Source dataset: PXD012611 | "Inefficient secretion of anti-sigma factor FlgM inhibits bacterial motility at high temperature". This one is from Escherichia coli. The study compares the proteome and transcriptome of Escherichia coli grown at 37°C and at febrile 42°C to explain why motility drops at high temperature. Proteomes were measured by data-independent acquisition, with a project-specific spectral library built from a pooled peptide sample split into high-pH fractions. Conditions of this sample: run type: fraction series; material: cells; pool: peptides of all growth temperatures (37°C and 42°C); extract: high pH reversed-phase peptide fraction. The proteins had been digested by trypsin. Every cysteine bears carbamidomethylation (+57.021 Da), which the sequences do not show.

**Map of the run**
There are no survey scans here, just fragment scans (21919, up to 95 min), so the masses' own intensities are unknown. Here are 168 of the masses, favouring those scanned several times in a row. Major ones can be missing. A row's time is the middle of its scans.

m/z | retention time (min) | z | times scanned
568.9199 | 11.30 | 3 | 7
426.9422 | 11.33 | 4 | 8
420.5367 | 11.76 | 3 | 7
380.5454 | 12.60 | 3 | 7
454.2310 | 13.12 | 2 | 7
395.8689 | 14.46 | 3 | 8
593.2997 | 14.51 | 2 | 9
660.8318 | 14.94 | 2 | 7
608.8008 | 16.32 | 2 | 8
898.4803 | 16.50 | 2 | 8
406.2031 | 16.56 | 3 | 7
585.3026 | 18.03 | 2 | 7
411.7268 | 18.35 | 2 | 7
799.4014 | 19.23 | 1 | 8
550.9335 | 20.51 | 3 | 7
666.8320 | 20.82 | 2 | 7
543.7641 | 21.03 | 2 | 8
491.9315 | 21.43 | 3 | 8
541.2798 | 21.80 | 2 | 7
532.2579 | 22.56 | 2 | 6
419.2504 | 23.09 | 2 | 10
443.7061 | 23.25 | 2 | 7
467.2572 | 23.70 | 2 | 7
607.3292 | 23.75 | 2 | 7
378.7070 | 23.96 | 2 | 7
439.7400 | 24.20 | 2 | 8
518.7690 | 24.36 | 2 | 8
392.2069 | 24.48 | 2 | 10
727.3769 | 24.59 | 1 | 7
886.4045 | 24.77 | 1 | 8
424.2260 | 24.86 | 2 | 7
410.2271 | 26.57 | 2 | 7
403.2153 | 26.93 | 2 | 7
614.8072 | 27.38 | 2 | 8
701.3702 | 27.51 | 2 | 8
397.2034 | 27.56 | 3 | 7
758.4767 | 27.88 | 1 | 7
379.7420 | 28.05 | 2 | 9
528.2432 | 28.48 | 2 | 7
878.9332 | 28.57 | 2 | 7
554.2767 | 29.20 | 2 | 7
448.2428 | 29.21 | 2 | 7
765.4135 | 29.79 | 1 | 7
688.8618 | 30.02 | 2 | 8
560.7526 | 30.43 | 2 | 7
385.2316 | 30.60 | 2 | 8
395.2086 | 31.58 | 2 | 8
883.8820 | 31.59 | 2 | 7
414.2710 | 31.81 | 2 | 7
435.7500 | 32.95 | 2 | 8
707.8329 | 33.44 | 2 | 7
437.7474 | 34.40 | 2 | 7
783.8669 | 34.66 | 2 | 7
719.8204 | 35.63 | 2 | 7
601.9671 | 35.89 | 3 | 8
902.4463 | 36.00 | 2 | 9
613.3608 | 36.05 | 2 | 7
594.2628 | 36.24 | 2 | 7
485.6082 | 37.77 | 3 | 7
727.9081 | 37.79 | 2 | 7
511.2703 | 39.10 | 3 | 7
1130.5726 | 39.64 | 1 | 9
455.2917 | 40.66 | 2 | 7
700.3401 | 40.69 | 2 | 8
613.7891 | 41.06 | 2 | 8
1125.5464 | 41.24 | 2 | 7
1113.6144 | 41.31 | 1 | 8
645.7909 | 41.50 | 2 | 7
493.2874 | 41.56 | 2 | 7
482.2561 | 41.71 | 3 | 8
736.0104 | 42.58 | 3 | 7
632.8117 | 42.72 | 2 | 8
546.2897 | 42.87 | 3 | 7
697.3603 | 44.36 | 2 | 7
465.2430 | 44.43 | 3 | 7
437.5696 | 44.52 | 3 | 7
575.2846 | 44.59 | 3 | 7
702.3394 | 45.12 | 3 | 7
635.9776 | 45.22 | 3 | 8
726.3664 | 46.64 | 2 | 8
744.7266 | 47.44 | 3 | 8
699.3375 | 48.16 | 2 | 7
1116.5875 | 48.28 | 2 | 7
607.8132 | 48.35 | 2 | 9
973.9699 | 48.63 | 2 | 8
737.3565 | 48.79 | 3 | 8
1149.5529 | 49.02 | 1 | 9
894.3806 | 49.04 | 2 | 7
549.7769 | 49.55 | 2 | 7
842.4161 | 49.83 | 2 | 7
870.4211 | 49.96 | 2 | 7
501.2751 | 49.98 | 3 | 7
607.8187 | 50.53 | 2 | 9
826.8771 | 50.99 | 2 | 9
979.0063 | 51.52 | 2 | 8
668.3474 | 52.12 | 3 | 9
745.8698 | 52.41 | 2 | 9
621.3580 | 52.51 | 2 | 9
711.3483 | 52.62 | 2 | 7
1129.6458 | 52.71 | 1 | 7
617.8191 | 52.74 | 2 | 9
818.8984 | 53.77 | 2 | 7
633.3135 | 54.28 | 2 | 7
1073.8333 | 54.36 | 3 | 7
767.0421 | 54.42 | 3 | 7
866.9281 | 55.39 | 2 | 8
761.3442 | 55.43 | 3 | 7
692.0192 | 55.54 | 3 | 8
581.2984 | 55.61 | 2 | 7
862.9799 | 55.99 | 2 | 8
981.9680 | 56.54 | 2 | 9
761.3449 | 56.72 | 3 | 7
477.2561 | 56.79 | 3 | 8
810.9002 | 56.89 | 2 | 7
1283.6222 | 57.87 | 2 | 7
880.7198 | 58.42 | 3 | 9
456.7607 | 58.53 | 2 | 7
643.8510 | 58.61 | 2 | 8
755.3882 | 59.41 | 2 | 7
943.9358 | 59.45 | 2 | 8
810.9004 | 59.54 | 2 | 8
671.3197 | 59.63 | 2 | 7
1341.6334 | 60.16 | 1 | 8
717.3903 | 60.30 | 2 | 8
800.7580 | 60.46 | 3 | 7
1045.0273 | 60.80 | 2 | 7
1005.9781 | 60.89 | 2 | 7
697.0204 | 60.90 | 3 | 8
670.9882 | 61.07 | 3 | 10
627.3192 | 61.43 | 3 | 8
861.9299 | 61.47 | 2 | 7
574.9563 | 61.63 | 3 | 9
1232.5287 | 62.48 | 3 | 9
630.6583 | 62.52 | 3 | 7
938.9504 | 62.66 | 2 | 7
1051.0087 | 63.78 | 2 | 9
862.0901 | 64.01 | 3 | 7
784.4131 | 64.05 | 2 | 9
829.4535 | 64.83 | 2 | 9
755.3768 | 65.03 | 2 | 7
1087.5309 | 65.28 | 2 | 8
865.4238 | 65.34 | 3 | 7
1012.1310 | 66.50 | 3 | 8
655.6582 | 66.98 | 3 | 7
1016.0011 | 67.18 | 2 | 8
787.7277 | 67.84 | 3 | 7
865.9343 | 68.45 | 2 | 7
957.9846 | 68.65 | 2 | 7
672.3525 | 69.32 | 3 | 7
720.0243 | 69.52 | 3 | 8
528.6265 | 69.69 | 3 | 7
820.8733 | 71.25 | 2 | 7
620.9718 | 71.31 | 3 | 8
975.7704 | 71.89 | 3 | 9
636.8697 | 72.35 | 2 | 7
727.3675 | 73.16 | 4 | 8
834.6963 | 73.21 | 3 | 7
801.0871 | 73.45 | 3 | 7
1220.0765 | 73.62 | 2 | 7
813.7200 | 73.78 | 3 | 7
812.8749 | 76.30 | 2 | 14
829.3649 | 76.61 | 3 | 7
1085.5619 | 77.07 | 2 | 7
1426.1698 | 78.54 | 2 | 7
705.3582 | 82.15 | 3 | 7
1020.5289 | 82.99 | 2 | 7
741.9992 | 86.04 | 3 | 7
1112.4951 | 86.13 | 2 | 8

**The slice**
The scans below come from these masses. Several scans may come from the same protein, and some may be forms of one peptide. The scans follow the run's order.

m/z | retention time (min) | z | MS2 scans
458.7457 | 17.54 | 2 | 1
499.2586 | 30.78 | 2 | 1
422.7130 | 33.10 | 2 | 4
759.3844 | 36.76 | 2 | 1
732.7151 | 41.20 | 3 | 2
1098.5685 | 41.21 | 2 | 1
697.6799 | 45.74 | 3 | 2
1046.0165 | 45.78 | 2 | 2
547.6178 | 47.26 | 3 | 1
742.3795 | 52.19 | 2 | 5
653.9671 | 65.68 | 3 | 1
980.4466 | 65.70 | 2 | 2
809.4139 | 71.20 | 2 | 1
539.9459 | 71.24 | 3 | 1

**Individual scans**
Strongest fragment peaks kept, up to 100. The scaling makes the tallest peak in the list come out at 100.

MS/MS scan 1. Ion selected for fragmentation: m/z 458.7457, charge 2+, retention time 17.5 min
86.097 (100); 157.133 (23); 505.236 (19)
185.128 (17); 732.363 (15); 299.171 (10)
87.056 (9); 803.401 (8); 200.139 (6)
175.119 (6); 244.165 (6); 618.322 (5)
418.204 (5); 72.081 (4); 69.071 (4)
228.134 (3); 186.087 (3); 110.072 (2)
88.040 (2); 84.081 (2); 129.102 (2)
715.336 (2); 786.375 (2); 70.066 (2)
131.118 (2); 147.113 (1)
Peaks accounted for:
Imm-L/I	86.097
Imm-N	87.056
a2	157.133
y1	175.119
b2	185.128
int(AN)	186.087
int(NL-CO)	200.139
int(NL)	228.134
b3	299.171
y4	418.204
y5	505.236
y6	618.322
y7-NH3	715.336
y7	732.363
y8-NH3	786.375
y8	803.401
Assignment: IANLSGGER
Confidence in the match: 0.99
Other candidates: none
Protein: Energy-dependent translational throttle protein EttA (ettA, P0A9W4)

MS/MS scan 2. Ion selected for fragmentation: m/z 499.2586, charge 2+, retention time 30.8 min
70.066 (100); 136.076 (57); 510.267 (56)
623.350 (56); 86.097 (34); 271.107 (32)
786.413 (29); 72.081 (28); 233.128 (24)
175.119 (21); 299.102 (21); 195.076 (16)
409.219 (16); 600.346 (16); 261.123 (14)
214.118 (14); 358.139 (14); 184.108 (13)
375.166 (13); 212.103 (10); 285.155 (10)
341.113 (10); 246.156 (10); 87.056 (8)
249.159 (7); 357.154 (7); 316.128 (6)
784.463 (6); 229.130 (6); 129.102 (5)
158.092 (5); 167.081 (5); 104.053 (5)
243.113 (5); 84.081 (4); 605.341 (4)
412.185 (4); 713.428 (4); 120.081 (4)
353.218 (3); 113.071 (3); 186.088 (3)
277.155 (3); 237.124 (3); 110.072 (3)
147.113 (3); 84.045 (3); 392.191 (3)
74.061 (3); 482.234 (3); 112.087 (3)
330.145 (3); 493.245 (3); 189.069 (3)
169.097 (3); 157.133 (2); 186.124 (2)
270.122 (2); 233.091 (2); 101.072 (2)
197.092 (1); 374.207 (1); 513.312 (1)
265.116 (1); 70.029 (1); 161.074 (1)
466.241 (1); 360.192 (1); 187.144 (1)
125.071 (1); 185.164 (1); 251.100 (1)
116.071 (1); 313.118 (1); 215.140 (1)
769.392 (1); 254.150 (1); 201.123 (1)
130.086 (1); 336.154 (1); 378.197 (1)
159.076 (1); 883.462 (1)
Peaks accounted for:
Imm-P	70.066
Imm-T	74.061
Imm-L/I	86.097
a1	87.056
Imm-R-NH3	112.087
Imm-Y	136.076
y1-NH3	158.092
y1	175.119
a2	184.108
int(LT-CO)	187.144
b2-NH3	195.076
b2	212.103
int(LT)	215.140
y2-NH3	229.130
int(PY-CO)	233.128
int(TY-CO)	237.124
y2	246.156
int(YL-CO)	249.159
int(PY)	261.123
int(TY)	265.116
int(YL)	277.155
int(TYA)	336.154
b3-H2O	357.154
b3-NH3	358.139
int(PYL)	374.207
b3	375.166
y3-NH3	392.191
y3	409.219
y4-NH3	493.245
y4	510.267
y5-H2O	605.341
y5	623.350
y6-NH3	769.392
y6	786.413
y7	883.462
Assignment: NPYLTYAR
Confidence in the match: 0.99
Other candidates: none
Protein: UDP-3-O-(3-hydroxymyristoyl)glucosamine N-acyltransferase (lpxD, P65323)
Likely interfering peptide: VNAISAGPIR, 2+, precursor 499.29. Ions: b2 214.118, b3 285.155, y5 513.312, y6 600.346, y7 713.428, y8 784.463

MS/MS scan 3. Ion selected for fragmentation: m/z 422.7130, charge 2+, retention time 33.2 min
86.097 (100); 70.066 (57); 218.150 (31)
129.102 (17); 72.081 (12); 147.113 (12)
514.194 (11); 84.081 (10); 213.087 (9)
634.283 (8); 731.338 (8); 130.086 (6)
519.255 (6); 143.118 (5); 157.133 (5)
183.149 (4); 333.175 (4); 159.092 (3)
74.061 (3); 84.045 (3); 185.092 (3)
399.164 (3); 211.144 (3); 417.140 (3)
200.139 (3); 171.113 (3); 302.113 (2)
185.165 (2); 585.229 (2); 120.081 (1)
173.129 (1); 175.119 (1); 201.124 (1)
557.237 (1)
Peaks accounted for:
Imm-P	70.066
Imm-K-NH3	84.081
Imm-L/I	86.097
y1-H2O	129.102
y1-NH3	130.086
y1	147.113
Imm-W	159.092
a2	183.149
int(PD-CO)	185.092
y2-H2O	200.139
y2-NH3	201.124
b2	211.144
int(PD)	213.087
y2	218.150
int(DW)	302.113
y3	333.175
int(PDW)	399.164
int(DWD)	417.140
int(PDWD)	514.194
y4	519.255
int(PDWDA)	585.229
y5	634.283
y6	731.338
Assignment: LPDWDAK
Confidence in the match: 0.99
Other candidates: none
Protein: Energy-dependent translational throttle protein EttA (ettA, P0A9W4)

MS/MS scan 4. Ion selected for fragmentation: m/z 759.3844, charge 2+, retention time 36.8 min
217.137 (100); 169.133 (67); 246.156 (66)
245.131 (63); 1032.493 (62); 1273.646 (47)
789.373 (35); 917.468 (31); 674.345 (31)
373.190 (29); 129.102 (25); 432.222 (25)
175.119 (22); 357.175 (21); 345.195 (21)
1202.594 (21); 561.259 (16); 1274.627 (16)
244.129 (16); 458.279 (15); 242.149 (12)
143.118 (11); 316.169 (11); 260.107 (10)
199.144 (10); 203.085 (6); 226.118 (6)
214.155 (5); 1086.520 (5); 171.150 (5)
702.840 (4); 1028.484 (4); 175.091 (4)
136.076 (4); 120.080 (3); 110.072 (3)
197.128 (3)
Peaks accounted for:
int(MA-CO)	175.091
y1	175.119
int(MA)	203.085
a2	217.137
int(AGI)	242.149
int(DK)	244.129
b2	245.131
y2	246.156
int(MAG)	260.107
b3	316.169
a4	345.195
int(AGID)	357.175
b4	373.190
y4	432.222
y5	561.259
y6	674.345
y13++	702.840
y7	789.373
y8	917.468
y9	1032.493
y11	1202.594
y12	1273.646
Assignment: IMAGIDKDIEGEAR
Confidence in the match: 0.99
Other candidates: none
Protein: Energy-dependent translational throttle protein EttA (ettA, P0A9W4)

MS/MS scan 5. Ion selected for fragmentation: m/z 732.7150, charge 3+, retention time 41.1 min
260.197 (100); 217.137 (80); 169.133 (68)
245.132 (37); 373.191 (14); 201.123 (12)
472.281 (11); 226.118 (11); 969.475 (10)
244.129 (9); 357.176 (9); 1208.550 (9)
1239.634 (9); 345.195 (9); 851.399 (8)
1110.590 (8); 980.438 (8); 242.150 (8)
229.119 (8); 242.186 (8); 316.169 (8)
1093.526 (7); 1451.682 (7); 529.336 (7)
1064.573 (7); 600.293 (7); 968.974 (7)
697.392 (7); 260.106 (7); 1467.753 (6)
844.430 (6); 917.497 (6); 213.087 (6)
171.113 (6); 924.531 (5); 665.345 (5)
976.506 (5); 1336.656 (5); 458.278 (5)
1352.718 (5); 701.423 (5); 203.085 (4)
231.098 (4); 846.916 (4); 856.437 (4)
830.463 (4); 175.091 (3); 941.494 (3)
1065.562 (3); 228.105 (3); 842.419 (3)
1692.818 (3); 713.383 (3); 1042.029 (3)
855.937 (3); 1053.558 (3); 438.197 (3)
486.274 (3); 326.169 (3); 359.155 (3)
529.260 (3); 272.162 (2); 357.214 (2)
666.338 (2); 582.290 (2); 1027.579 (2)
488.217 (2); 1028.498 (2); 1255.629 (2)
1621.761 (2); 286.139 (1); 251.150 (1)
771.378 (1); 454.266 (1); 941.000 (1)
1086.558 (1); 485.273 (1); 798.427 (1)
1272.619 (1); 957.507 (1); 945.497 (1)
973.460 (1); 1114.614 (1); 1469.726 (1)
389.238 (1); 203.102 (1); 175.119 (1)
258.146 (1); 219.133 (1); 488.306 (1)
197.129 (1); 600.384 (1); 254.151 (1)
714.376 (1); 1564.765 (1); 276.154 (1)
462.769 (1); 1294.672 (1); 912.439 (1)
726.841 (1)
Relative to scan 4, this peptide measures about 678.37 Da heavier. Recurring here: scan 4's b2, b3 and b4. Moved by the same mass: scan 4's y2 to 924.531 (y8 here), y4 to 1110.590 (y10 here), y5 to 1239.634 (y11 here), y6 to 1352.718 (y12 here), y7 to 1467.753 (y13 here).
Peaks accounted for:
int(MA-CO)	175.091
int(ID-CO)	201.123
int(MA)	203.085
int(PD)	213.087
a2	217.137
int(PQ)	226.118
int(ID)	229.119
int(AGI)	242.150
y2-H2O	242.186
int(DK)	244.129
b2	245.132
int(MAG)	260.106
y2	260.197
int(GID)	286.139
b3	316.169
int(PDI)	326.169
a4	345.195
int(AGID)	357.176
y3-H2O	357.214
int(DKD)	359.155
b4	373.191
int(PQPD)	438.197
y4-H2O	454.266
a5	458.278
y8++	462.769
y4	472.281
b5	486.274
y6	697.392
y14++	798.427
b8	844.430
y15-H2O++	846.916
y15++	855.937
y15++ isotope	856.437
y8	924.531
y17++	941.000
b9	957.507
b18++	968.974
b18++ isotope	969.475
y18++	976.506
y19++	1042.029
y9	1053.558
b10	1086.558
y10	1110.590
y11	1239.634
b12	1272.619
y12	1352.718
y13	1467.753
Assignment: IMAGIDKDIEGEARPQPDIK
Confidence in the match: 0.99
Other candidates: none
Protein: Energy-dependent translational throttle protein EttA (ettA, P0A9W4)
Likely interfering peptide: VATEFSETAPATLK, 2+, precursor 732.88. Ions: b2 171.113, b3 272.162, y5 529.336, y7 701.423, y8 830.463, y9 917.497

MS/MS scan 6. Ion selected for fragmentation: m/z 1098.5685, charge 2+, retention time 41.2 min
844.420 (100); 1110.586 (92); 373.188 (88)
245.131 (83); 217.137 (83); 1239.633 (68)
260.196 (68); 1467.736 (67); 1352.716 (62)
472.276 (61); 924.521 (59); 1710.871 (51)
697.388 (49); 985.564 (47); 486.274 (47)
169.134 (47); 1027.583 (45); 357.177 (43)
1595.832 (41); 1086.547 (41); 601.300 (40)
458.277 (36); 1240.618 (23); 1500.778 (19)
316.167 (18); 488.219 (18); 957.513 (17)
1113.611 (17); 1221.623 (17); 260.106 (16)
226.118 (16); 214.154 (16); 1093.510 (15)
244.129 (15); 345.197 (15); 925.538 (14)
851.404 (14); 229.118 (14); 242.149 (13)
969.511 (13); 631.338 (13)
Same neutral mass as scan 5, in a different charge state and at about the same time. Shared peaks include scan 5's y2, y4, y6, y8, y10, y11, y12 and y13.
Peaks accounted for:
a2	217.137
int(PQ)	226.118
int(ID)	229.118
int(AGI)	242.149
int(DK)	244.129
b2	245.131
int(MAG)	260.106
y2	260.196
b3	316.167
a4	345.197
int(AGID)	357.177
b4	373.188
a5	458.277
y4	472.276
b5	486.274
b6	601.300
y6	697.388
b8	844.420
y8	924.521
b9	957.513
b10	1086.547
y10	1110.586
y11-H2O	1221.623
y11	1239.633
y12	1352.716
y13	1467.736
y14	1595.832
y15	1710.871
Assignment: IMAGIDKDIEGEARPQPDIK
Confidence in the match: 0.99
Other candidates: none
Protein: Energy-dependent translational throttle protein EttA (ettA, P0A9W4)

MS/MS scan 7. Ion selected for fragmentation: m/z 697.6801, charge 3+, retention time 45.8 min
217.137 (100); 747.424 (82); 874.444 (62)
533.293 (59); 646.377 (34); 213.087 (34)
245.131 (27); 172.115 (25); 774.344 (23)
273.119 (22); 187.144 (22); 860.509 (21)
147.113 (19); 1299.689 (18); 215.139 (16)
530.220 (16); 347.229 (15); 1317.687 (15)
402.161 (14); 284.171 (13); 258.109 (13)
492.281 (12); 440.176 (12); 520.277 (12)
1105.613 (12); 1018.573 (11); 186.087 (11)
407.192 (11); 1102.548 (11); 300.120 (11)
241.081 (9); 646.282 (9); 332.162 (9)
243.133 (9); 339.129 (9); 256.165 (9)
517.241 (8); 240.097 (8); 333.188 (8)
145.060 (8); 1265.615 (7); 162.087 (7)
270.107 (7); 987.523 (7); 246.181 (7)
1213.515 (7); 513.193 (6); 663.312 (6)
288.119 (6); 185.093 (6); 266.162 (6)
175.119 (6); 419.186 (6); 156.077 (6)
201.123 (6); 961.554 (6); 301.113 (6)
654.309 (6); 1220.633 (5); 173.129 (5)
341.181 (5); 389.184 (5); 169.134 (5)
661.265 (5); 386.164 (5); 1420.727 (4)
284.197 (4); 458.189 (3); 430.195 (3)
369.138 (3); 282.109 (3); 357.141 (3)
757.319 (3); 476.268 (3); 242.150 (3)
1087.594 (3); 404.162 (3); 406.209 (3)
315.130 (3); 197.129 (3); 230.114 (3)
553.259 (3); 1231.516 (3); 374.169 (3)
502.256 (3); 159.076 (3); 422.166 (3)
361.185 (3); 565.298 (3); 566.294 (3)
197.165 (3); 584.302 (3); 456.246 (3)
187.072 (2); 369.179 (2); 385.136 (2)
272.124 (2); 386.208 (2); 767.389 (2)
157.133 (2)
Peaks accounted for:
int(SG)	145.060
y1	147.113
int(GT)	159.076
int(IS-CO)	173.129
int(PD-CO)	185.093
int(GQ)	186.087
int(GE)	187.072
int(TI-CO)	187.144
int(TI-H2O)	197.129
int(IS)	201.123
int(PD)	213.087
int(TI)	215.139
a2	217.137
int(QE-CO)	230.114
int(QE-H2O)	240.097
b2	245.131
y2	246.181
int(QE)	258.109
int(GET-H2O)	270.107
int(SGQ)	273.119
int(PDS-H2O)	282.109
int(GET)	288.119
int(PDS)	300.120
int(GQE)	315.130
b3	332.162
y3	347.229
int(PDSG)	357.141
int(QEQ)	386.164
b4	389.184
int(SGQE)	402.161
int(PDSGT)	458.189
y4	476.268
b5	517.241
y5	533.293
b6	646.282
y6	646.377
y7	747.424
b7-NH3	757.319
b7	774.344
y8	860.509
y9	961.554
y10	1018.573
y11-H2O	1087.594
y11	1105.613
b12-H2O	1213.515
y12	1220.633
b12	1231.516
y13-H2O	1299.689
y13	1317.687
Assignment: MISGQEQPDSGTITLGETVK
Confidence in the match: 0.99
Other candidates: none
Protein: Energy-dependent translational throttle protein EttA (ettA, P0A9W4)

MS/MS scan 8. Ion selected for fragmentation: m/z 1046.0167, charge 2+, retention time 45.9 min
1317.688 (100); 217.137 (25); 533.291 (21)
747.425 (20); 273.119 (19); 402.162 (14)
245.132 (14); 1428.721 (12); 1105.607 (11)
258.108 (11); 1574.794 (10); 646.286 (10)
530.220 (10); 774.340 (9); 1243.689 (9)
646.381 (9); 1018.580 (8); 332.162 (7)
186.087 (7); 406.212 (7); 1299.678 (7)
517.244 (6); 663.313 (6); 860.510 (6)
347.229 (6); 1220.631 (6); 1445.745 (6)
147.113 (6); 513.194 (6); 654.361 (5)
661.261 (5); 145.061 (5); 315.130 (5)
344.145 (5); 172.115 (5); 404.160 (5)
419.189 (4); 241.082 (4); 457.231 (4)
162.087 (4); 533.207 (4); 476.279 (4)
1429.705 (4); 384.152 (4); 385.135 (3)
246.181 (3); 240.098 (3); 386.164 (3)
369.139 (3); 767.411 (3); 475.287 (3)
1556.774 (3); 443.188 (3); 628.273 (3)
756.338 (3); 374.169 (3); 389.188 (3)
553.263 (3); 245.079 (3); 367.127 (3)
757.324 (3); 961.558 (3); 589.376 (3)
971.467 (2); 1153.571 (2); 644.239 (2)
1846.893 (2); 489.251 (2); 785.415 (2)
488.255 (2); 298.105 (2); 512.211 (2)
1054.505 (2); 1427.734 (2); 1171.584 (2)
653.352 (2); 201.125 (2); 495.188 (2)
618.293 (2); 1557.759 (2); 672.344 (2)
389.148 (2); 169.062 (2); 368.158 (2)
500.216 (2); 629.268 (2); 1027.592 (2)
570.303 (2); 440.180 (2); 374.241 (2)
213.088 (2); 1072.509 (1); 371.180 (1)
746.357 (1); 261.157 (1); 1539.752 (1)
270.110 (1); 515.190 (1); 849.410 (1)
The same neutral mass as scan 7, in a different charge state and at about the same time. Shared peaks include scan 7's y6, y7, y8, y9, y10, y11, y12 and y13.
Peaks accounted for:
int(SG)	145.061
y1	147.113
int(GQ)	186.087
int(IS)	201.125
int(PD)	213.088
a2	217.137
int(QE-H2O)	240.098
b2	245.132
y2	246.181
int(QE)	258.108
int(SGQ)	273.119
int(GQE)	315.130
b3	332.162
y3	347.229
int(QEQ-H2O)	368.158
b4-H2O	371.180
int(QEQ)	386.164
b4	389.188
int(SGQE)	402.162
int(GQEQ)	443.188
y4	476.279
a5	489.251
b5-NH3	500.216
b5	517.244
y5	533.291
a6	618.293
b6-H2O	628.273
b6-NH3	629.268
b6	646.286
y6	646.381
y7	747.425
b7-H2O	756.338
b7-NH3	757.324
b7	774.340
y8	860.510
y9	961.558
y10	1018.580
y11	1105.607
y12	1220.631
y13-H2O	1299.678
y13	1317.688
y14-H2O	1427.734
y14-NH3	1428.721
y14	1445.745
y15-H2O	1556.774
y15-NH3	1557.759
y15	1574.794
y18	1846.893
Assignment: MISGQEQPDSGTITLGETVK
Confidence in the match: 0.99
Other candidates: none
Protein: Energy-dependent translational throttle protein EttA (ettA, P0A9W4)

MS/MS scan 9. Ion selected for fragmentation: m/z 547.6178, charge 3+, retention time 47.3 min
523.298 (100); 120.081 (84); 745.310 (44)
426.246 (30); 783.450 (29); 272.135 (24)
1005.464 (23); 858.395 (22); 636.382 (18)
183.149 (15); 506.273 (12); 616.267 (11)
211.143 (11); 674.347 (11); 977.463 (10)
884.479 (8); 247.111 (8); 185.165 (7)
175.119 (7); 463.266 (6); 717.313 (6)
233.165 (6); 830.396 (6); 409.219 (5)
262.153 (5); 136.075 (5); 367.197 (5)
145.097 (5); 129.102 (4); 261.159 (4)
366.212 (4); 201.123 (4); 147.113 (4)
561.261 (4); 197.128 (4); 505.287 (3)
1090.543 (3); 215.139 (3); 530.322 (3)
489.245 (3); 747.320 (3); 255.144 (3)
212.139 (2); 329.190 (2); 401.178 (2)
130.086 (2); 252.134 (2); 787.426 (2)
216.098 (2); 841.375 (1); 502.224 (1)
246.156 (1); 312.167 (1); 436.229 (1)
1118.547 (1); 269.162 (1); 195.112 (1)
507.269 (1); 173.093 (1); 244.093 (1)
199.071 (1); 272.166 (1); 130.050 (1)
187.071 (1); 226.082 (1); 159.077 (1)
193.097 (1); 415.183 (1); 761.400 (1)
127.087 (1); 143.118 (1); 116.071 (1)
Peaks accounted for:
Imm-F	120.081
y1	175.119
int(IP-CO)	183.149
int(PP)	195.112
int(IP)	211.143
int(TN)	216.098
int(NE-H2O)	226.082
int(LF-CO)	233.165
int(NE)	244.093
int(PPG)	252.134
y2-NH3	255.144
int(LF)	261.159
y5++	262.153
b2	272.135
y3-NH3	312.167
y3	329.190
b3	401.178
y4-NH3	409.219
y4	426.246
b4	502.224
y5-NH3	506.273
y5	523.298
b5	616.267
y6	636.382
a6	717.313
b6	745.310
y7	783.450
a7	830.396
b7-NH3	841.375
b7	858.395
a8	977.463
b8	1005.464
b9	1118.547
Assignment: RN[Deamidated]ETNELFIPPGPR
Confidence in the match: 0.99
Other candidates: none
Protein: Energy-dependent translational throttle protein EttA (ettA, P0A9W4)

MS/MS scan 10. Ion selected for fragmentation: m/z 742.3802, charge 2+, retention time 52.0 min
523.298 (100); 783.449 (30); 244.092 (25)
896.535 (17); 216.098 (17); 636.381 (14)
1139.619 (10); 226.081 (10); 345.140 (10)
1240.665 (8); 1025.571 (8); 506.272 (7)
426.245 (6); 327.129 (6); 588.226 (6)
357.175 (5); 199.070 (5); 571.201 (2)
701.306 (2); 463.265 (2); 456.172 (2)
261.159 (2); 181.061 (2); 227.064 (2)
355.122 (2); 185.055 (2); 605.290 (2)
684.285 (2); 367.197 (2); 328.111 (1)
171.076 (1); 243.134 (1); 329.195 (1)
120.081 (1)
Relative to scan 9, this peptide measures about 157.09 Da lighter. The peaks in common include scan 9's y3, y4, y5, y6 and y7. Shifted by that mass: scan 9's b3 to 244.092 (b2 here), b4 to 345.140 (b3 here), b6 to 588.226 (b5 here), b7 to 701.306 (b6 here).
Peaks accounted for:
Imm-F	120.081
a2	216.098
b2-H2O	226.081
b2-NH3	227.064
int(EL)	243.134
b2	244.092
int(LF)	261.159
b3-H2O	327.129
b3-NH3	328.111
y3	329.195
b3	345.140
int(NEL)	357.175
y4	426.245
y5-NH3	506.272
y5	523.298
b5-NH3	571.201
b5	588.226
y6	636.381
b6-NH3	684.285
b6	701.306
y7	783.449
y8	896.535
y9	1025.571
y10	1139.619
y11	1240.665
Assignment: NETNELFIPPGPR
Confidence in the match: 0.99
Other candidates: none
Protein: Energy-dependent translational throttle protein EttA (ettA, P0A9W4)

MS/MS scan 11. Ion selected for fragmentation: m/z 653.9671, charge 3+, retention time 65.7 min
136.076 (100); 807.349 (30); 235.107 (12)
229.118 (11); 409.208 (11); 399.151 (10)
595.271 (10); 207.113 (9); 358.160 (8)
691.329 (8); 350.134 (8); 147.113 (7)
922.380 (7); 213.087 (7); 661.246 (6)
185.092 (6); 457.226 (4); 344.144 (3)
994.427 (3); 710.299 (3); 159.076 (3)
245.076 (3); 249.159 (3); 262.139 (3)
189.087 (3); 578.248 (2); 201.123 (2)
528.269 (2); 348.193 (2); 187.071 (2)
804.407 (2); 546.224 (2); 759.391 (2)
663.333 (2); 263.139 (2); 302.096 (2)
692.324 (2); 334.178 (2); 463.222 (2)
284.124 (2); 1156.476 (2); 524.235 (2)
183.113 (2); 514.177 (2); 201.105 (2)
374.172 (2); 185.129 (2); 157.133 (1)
Peaks accounted for:
Imm-Y	136.076
y1	147.113
int(AL-CO)	157.133
int(AD-CO)	159.076
int(DP-CO)	185.092
int(AL)	185.129
int(AD)	187.071
a2	201.123
int(YA-CO)	207.113
int(DP)	213.087
b2	229.118
int(YA)	235.107
int(DE)	245.076
y2	262.139
int(VY)	263.139
int(ADP)	284.124
int(DAD)	302.096
int(VYA)	334.178
int(DEV)	344.144
int(YAL)	348.193
int(YAD)	350.134
b3	358.160
int(ADPD)	399.151
y3	409.208
b4	457.226
y4	524.235
y5-NH3	578.248
y5	595.271
int(PDADFD)	661.246
a6	663.333
b6	691.329
y6	710.299
b7	804.407
y7	807.349
y8	922.380
y10	1156.476
Assignment: LDEVYALYADPDADFDK
Confidence in the match: 0.99
Other candidates: none
Protein: Energy-dependent translational throttle protein EttA (ettA, P0A9W4)

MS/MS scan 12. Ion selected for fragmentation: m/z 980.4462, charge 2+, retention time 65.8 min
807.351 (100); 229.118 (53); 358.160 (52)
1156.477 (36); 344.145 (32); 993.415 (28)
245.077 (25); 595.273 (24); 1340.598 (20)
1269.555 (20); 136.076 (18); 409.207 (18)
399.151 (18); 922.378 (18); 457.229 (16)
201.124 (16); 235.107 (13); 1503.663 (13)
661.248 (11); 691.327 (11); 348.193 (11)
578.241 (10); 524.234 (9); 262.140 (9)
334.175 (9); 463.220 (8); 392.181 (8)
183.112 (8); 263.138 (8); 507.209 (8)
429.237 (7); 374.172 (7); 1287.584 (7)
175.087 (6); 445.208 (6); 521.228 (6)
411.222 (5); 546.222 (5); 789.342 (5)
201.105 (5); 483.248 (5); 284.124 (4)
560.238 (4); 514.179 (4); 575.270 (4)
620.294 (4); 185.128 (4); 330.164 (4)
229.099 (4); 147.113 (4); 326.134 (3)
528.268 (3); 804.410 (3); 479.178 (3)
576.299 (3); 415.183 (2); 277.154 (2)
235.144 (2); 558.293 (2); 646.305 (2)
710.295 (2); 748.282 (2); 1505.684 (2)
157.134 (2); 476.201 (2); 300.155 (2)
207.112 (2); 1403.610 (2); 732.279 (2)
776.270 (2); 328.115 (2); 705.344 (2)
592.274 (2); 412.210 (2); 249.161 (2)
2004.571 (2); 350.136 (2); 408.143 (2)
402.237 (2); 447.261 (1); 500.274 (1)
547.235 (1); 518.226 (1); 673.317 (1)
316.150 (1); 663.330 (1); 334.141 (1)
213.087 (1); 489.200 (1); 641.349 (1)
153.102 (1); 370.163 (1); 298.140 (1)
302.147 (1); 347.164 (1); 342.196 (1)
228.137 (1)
Same neutral mass as scan 11, at another charge and at about the same time. Recurring here: scan 11's y2, y3, y4, y5, y6, y7, y8 and y10.
Peaks accounted for:
Imm-Y	136.076
y1	147.113
int(AL-CO)	157.134
int(AL)	185.128
a2	201.124
int(YA-CO)	207.112
int(DP)	213.087
b2	229.118
int(YA)	235.107
int(VY-CO)	235.144
int(DE)	245.077
int(LY-CO)	249.161
y2	262.140
int(VY)	263.138
int(LY)	277.154
int(ADP)	284.124
int(DEV-H2O)	326.134
int(DPD)	328.115
a3	330.164
int(ADF)	334.141
int(VYA)	334.175
int(DEV)	344.145
int(YAL)	348.193
int(YAD)	350.136
b3	358.160
y3-NH3	392.181
int(ADPD)	399.151
y3	409.207
a4	429.237
int(VYAL)	447.261
b4	457.229
int(EVYA)	463.220
y4-NH3	507.209
y4	524.234
int(PDADF)	546.222
y5-NH3	578.241
y5	595.273
b5	620.294
int(PDADFD)	661.248
a6	663.330
b6-H2O	673.317
b6	691.327
y6	710.295
y7-H2O	789.342
b7	804.410
y7	807.351
y8	922.378
y9	993.415
y10	1156.477
y11	1269.555
y12	1340.598
y13	1503.663
Assignment: LDEVYALYADPDADFDK
Confidence in the match: 0.99
Other candidates: none
Protein: Energy-dependent translational throttle protein EttA (ettA, P0A9W4)

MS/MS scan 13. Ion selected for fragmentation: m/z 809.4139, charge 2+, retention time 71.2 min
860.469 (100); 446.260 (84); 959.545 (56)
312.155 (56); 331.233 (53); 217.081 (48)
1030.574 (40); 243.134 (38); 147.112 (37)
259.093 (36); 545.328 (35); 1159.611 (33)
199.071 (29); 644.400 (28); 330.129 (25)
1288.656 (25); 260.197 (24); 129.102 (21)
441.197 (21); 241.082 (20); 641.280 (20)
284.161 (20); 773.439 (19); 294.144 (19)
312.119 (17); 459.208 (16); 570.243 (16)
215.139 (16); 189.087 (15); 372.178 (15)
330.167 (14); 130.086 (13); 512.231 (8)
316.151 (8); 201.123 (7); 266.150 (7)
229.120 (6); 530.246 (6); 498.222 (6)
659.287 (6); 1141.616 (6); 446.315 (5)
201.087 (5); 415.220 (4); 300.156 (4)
Peaks accounted for:
y1-H2O	129.102
y1-NH3	130.086
y1	147.112
a2	189.087
b2-H2O	199.071
int(EA)	201.087
int(SI)	201.123
int(IE-CO)	215.139
b2	217.081
int(EV)	229.120
int(EE-H2O)	241.082
int(IE)	243.134
int(EE)	259.093
y2	260.197
int(EAV)	300.156
int(EEA-H2O)	312.119
b3-H2O	312.155
int(VSE)	316.151
int(EEA)	330.129
b3	330.167
y3	331.233
int(IEE)	372.178
int(VSEV)	415.220
b4-H2O	441.197
y4	446.260
b4	459.208
y5	545.328
b5-H2O	570.243
b6-H2O	641.280
y6	644.400
b6	659.287
y7	773.439
y8	860.469
y9	959.545
y10	1030.574
y11-H2O	1141.616
y11	1159.611
y12	1288.656
Assignment: ESIEEAVSEVVN[Deamidated]ALK
Confidence in the match: 0.99
Other candidates: none
Protein: Energy-dependent translational throttle protein EttA (ettA, P0A9W4)

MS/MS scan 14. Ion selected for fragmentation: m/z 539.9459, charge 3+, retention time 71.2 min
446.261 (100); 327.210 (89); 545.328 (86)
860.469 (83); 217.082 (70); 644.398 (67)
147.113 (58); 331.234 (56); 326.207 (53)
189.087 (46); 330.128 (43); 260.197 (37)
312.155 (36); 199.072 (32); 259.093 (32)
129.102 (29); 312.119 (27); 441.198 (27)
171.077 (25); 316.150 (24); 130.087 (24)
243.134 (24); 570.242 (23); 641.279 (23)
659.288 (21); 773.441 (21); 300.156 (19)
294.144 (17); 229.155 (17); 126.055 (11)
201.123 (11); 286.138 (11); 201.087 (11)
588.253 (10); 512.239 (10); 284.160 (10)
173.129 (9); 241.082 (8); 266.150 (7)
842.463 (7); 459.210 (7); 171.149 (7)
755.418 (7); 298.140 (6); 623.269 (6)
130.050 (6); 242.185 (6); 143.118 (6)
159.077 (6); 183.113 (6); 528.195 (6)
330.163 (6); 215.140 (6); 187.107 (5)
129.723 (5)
The same neutral mass as scan 13, at another charge and at about the same time. Shared peaks include that scan's y1, y2, y3, y4, y5, y6, y7 and y8.
Peaks accounted for:
y1-H2O	129.102
y1-NH3	130.087
y1	147.113
int(SI-CO)	173.129
int(SI-H2O)	183.113
int(VS)	187.107
a2	189.087
b2-H2O	199.072
int(EA)	201.087
int(SI)	201.123
int(IE-CO)	215.140
b2	217.082
int(EE-H2O)	241.082
y2-H2O	242.185
int(IE)	243.134
int(EE)	259.093
y2	260.197
int(VN[Deamidated]A)	286.138
int(VSE-H2O)	298.140
int(EAV)	300.156
int(EEA-H2O)	312.119
b3-H2O	312.155
int(VSE)	316.150
int(EEA)	330.128
b3	330.163
y3	331.234
b4-H2O	441.198
y4	446.261
b4	459.210
y5	545.328
b5-H2O	570.242
b5	588.253
b6-H2O	641.279
y6	644.398
b6	659.288
y7	773.441
y8-H2O	842.463
y8	860.469
Assignment: ESIEEAVSEVVN[Deamidated]ALK
Confidence in the match: 0.99
Other candidates: none
Protein: Energy-dependent translational throttle protein EttA (ettA, P0A9W4)

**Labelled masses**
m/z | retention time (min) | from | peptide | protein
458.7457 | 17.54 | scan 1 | IANLSGGER | ettA
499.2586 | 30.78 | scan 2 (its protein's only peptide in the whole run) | NPYLTYAR | lpxD (rests on one peptide)
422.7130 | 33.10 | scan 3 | LPDWDAK | ettA
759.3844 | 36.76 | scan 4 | IMAGIDKDIEGEAR | ettA
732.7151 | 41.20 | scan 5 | IMAGIDKDIEGEARPQPDIK | ettA
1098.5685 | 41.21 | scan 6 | IMAGIDKDIEGEARPQPDIK | ettA
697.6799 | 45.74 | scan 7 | MISGQEQPDSGTITLGETVK | ettA
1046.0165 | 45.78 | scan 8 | MISGQEQPDSGTITLGETVK | ettA
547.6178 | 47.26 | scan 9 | RN[Deamidated]ETNELFIPPGPR | ettA
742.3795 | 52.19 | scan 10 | NETNELFIPPGPR | ettA
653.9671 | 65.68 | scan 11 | LDEVYALYADPDADFDK | ettA
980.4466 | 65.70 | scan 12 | LDEVYALYADPDADFDK | ettA
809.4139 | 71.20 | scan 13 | ESIEEAVSEVVN[Deamidated]ALK | ettA
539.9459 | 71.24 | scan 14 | ESIEEAVSEVVN[Deamidated]ALK | ettA

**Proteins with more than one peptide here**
- Scans 1, 3, 4, 5, 6, 7, 8, 9, 10, 11, 12, 13 and 14: 9 peptides of Energy-dependent translational throttle protein EttA (ettA, P0A9W4). These scans cover residues 51-70, 88-102, 104-120, 153-168, 305-318 and 368-387 of its 555 residues.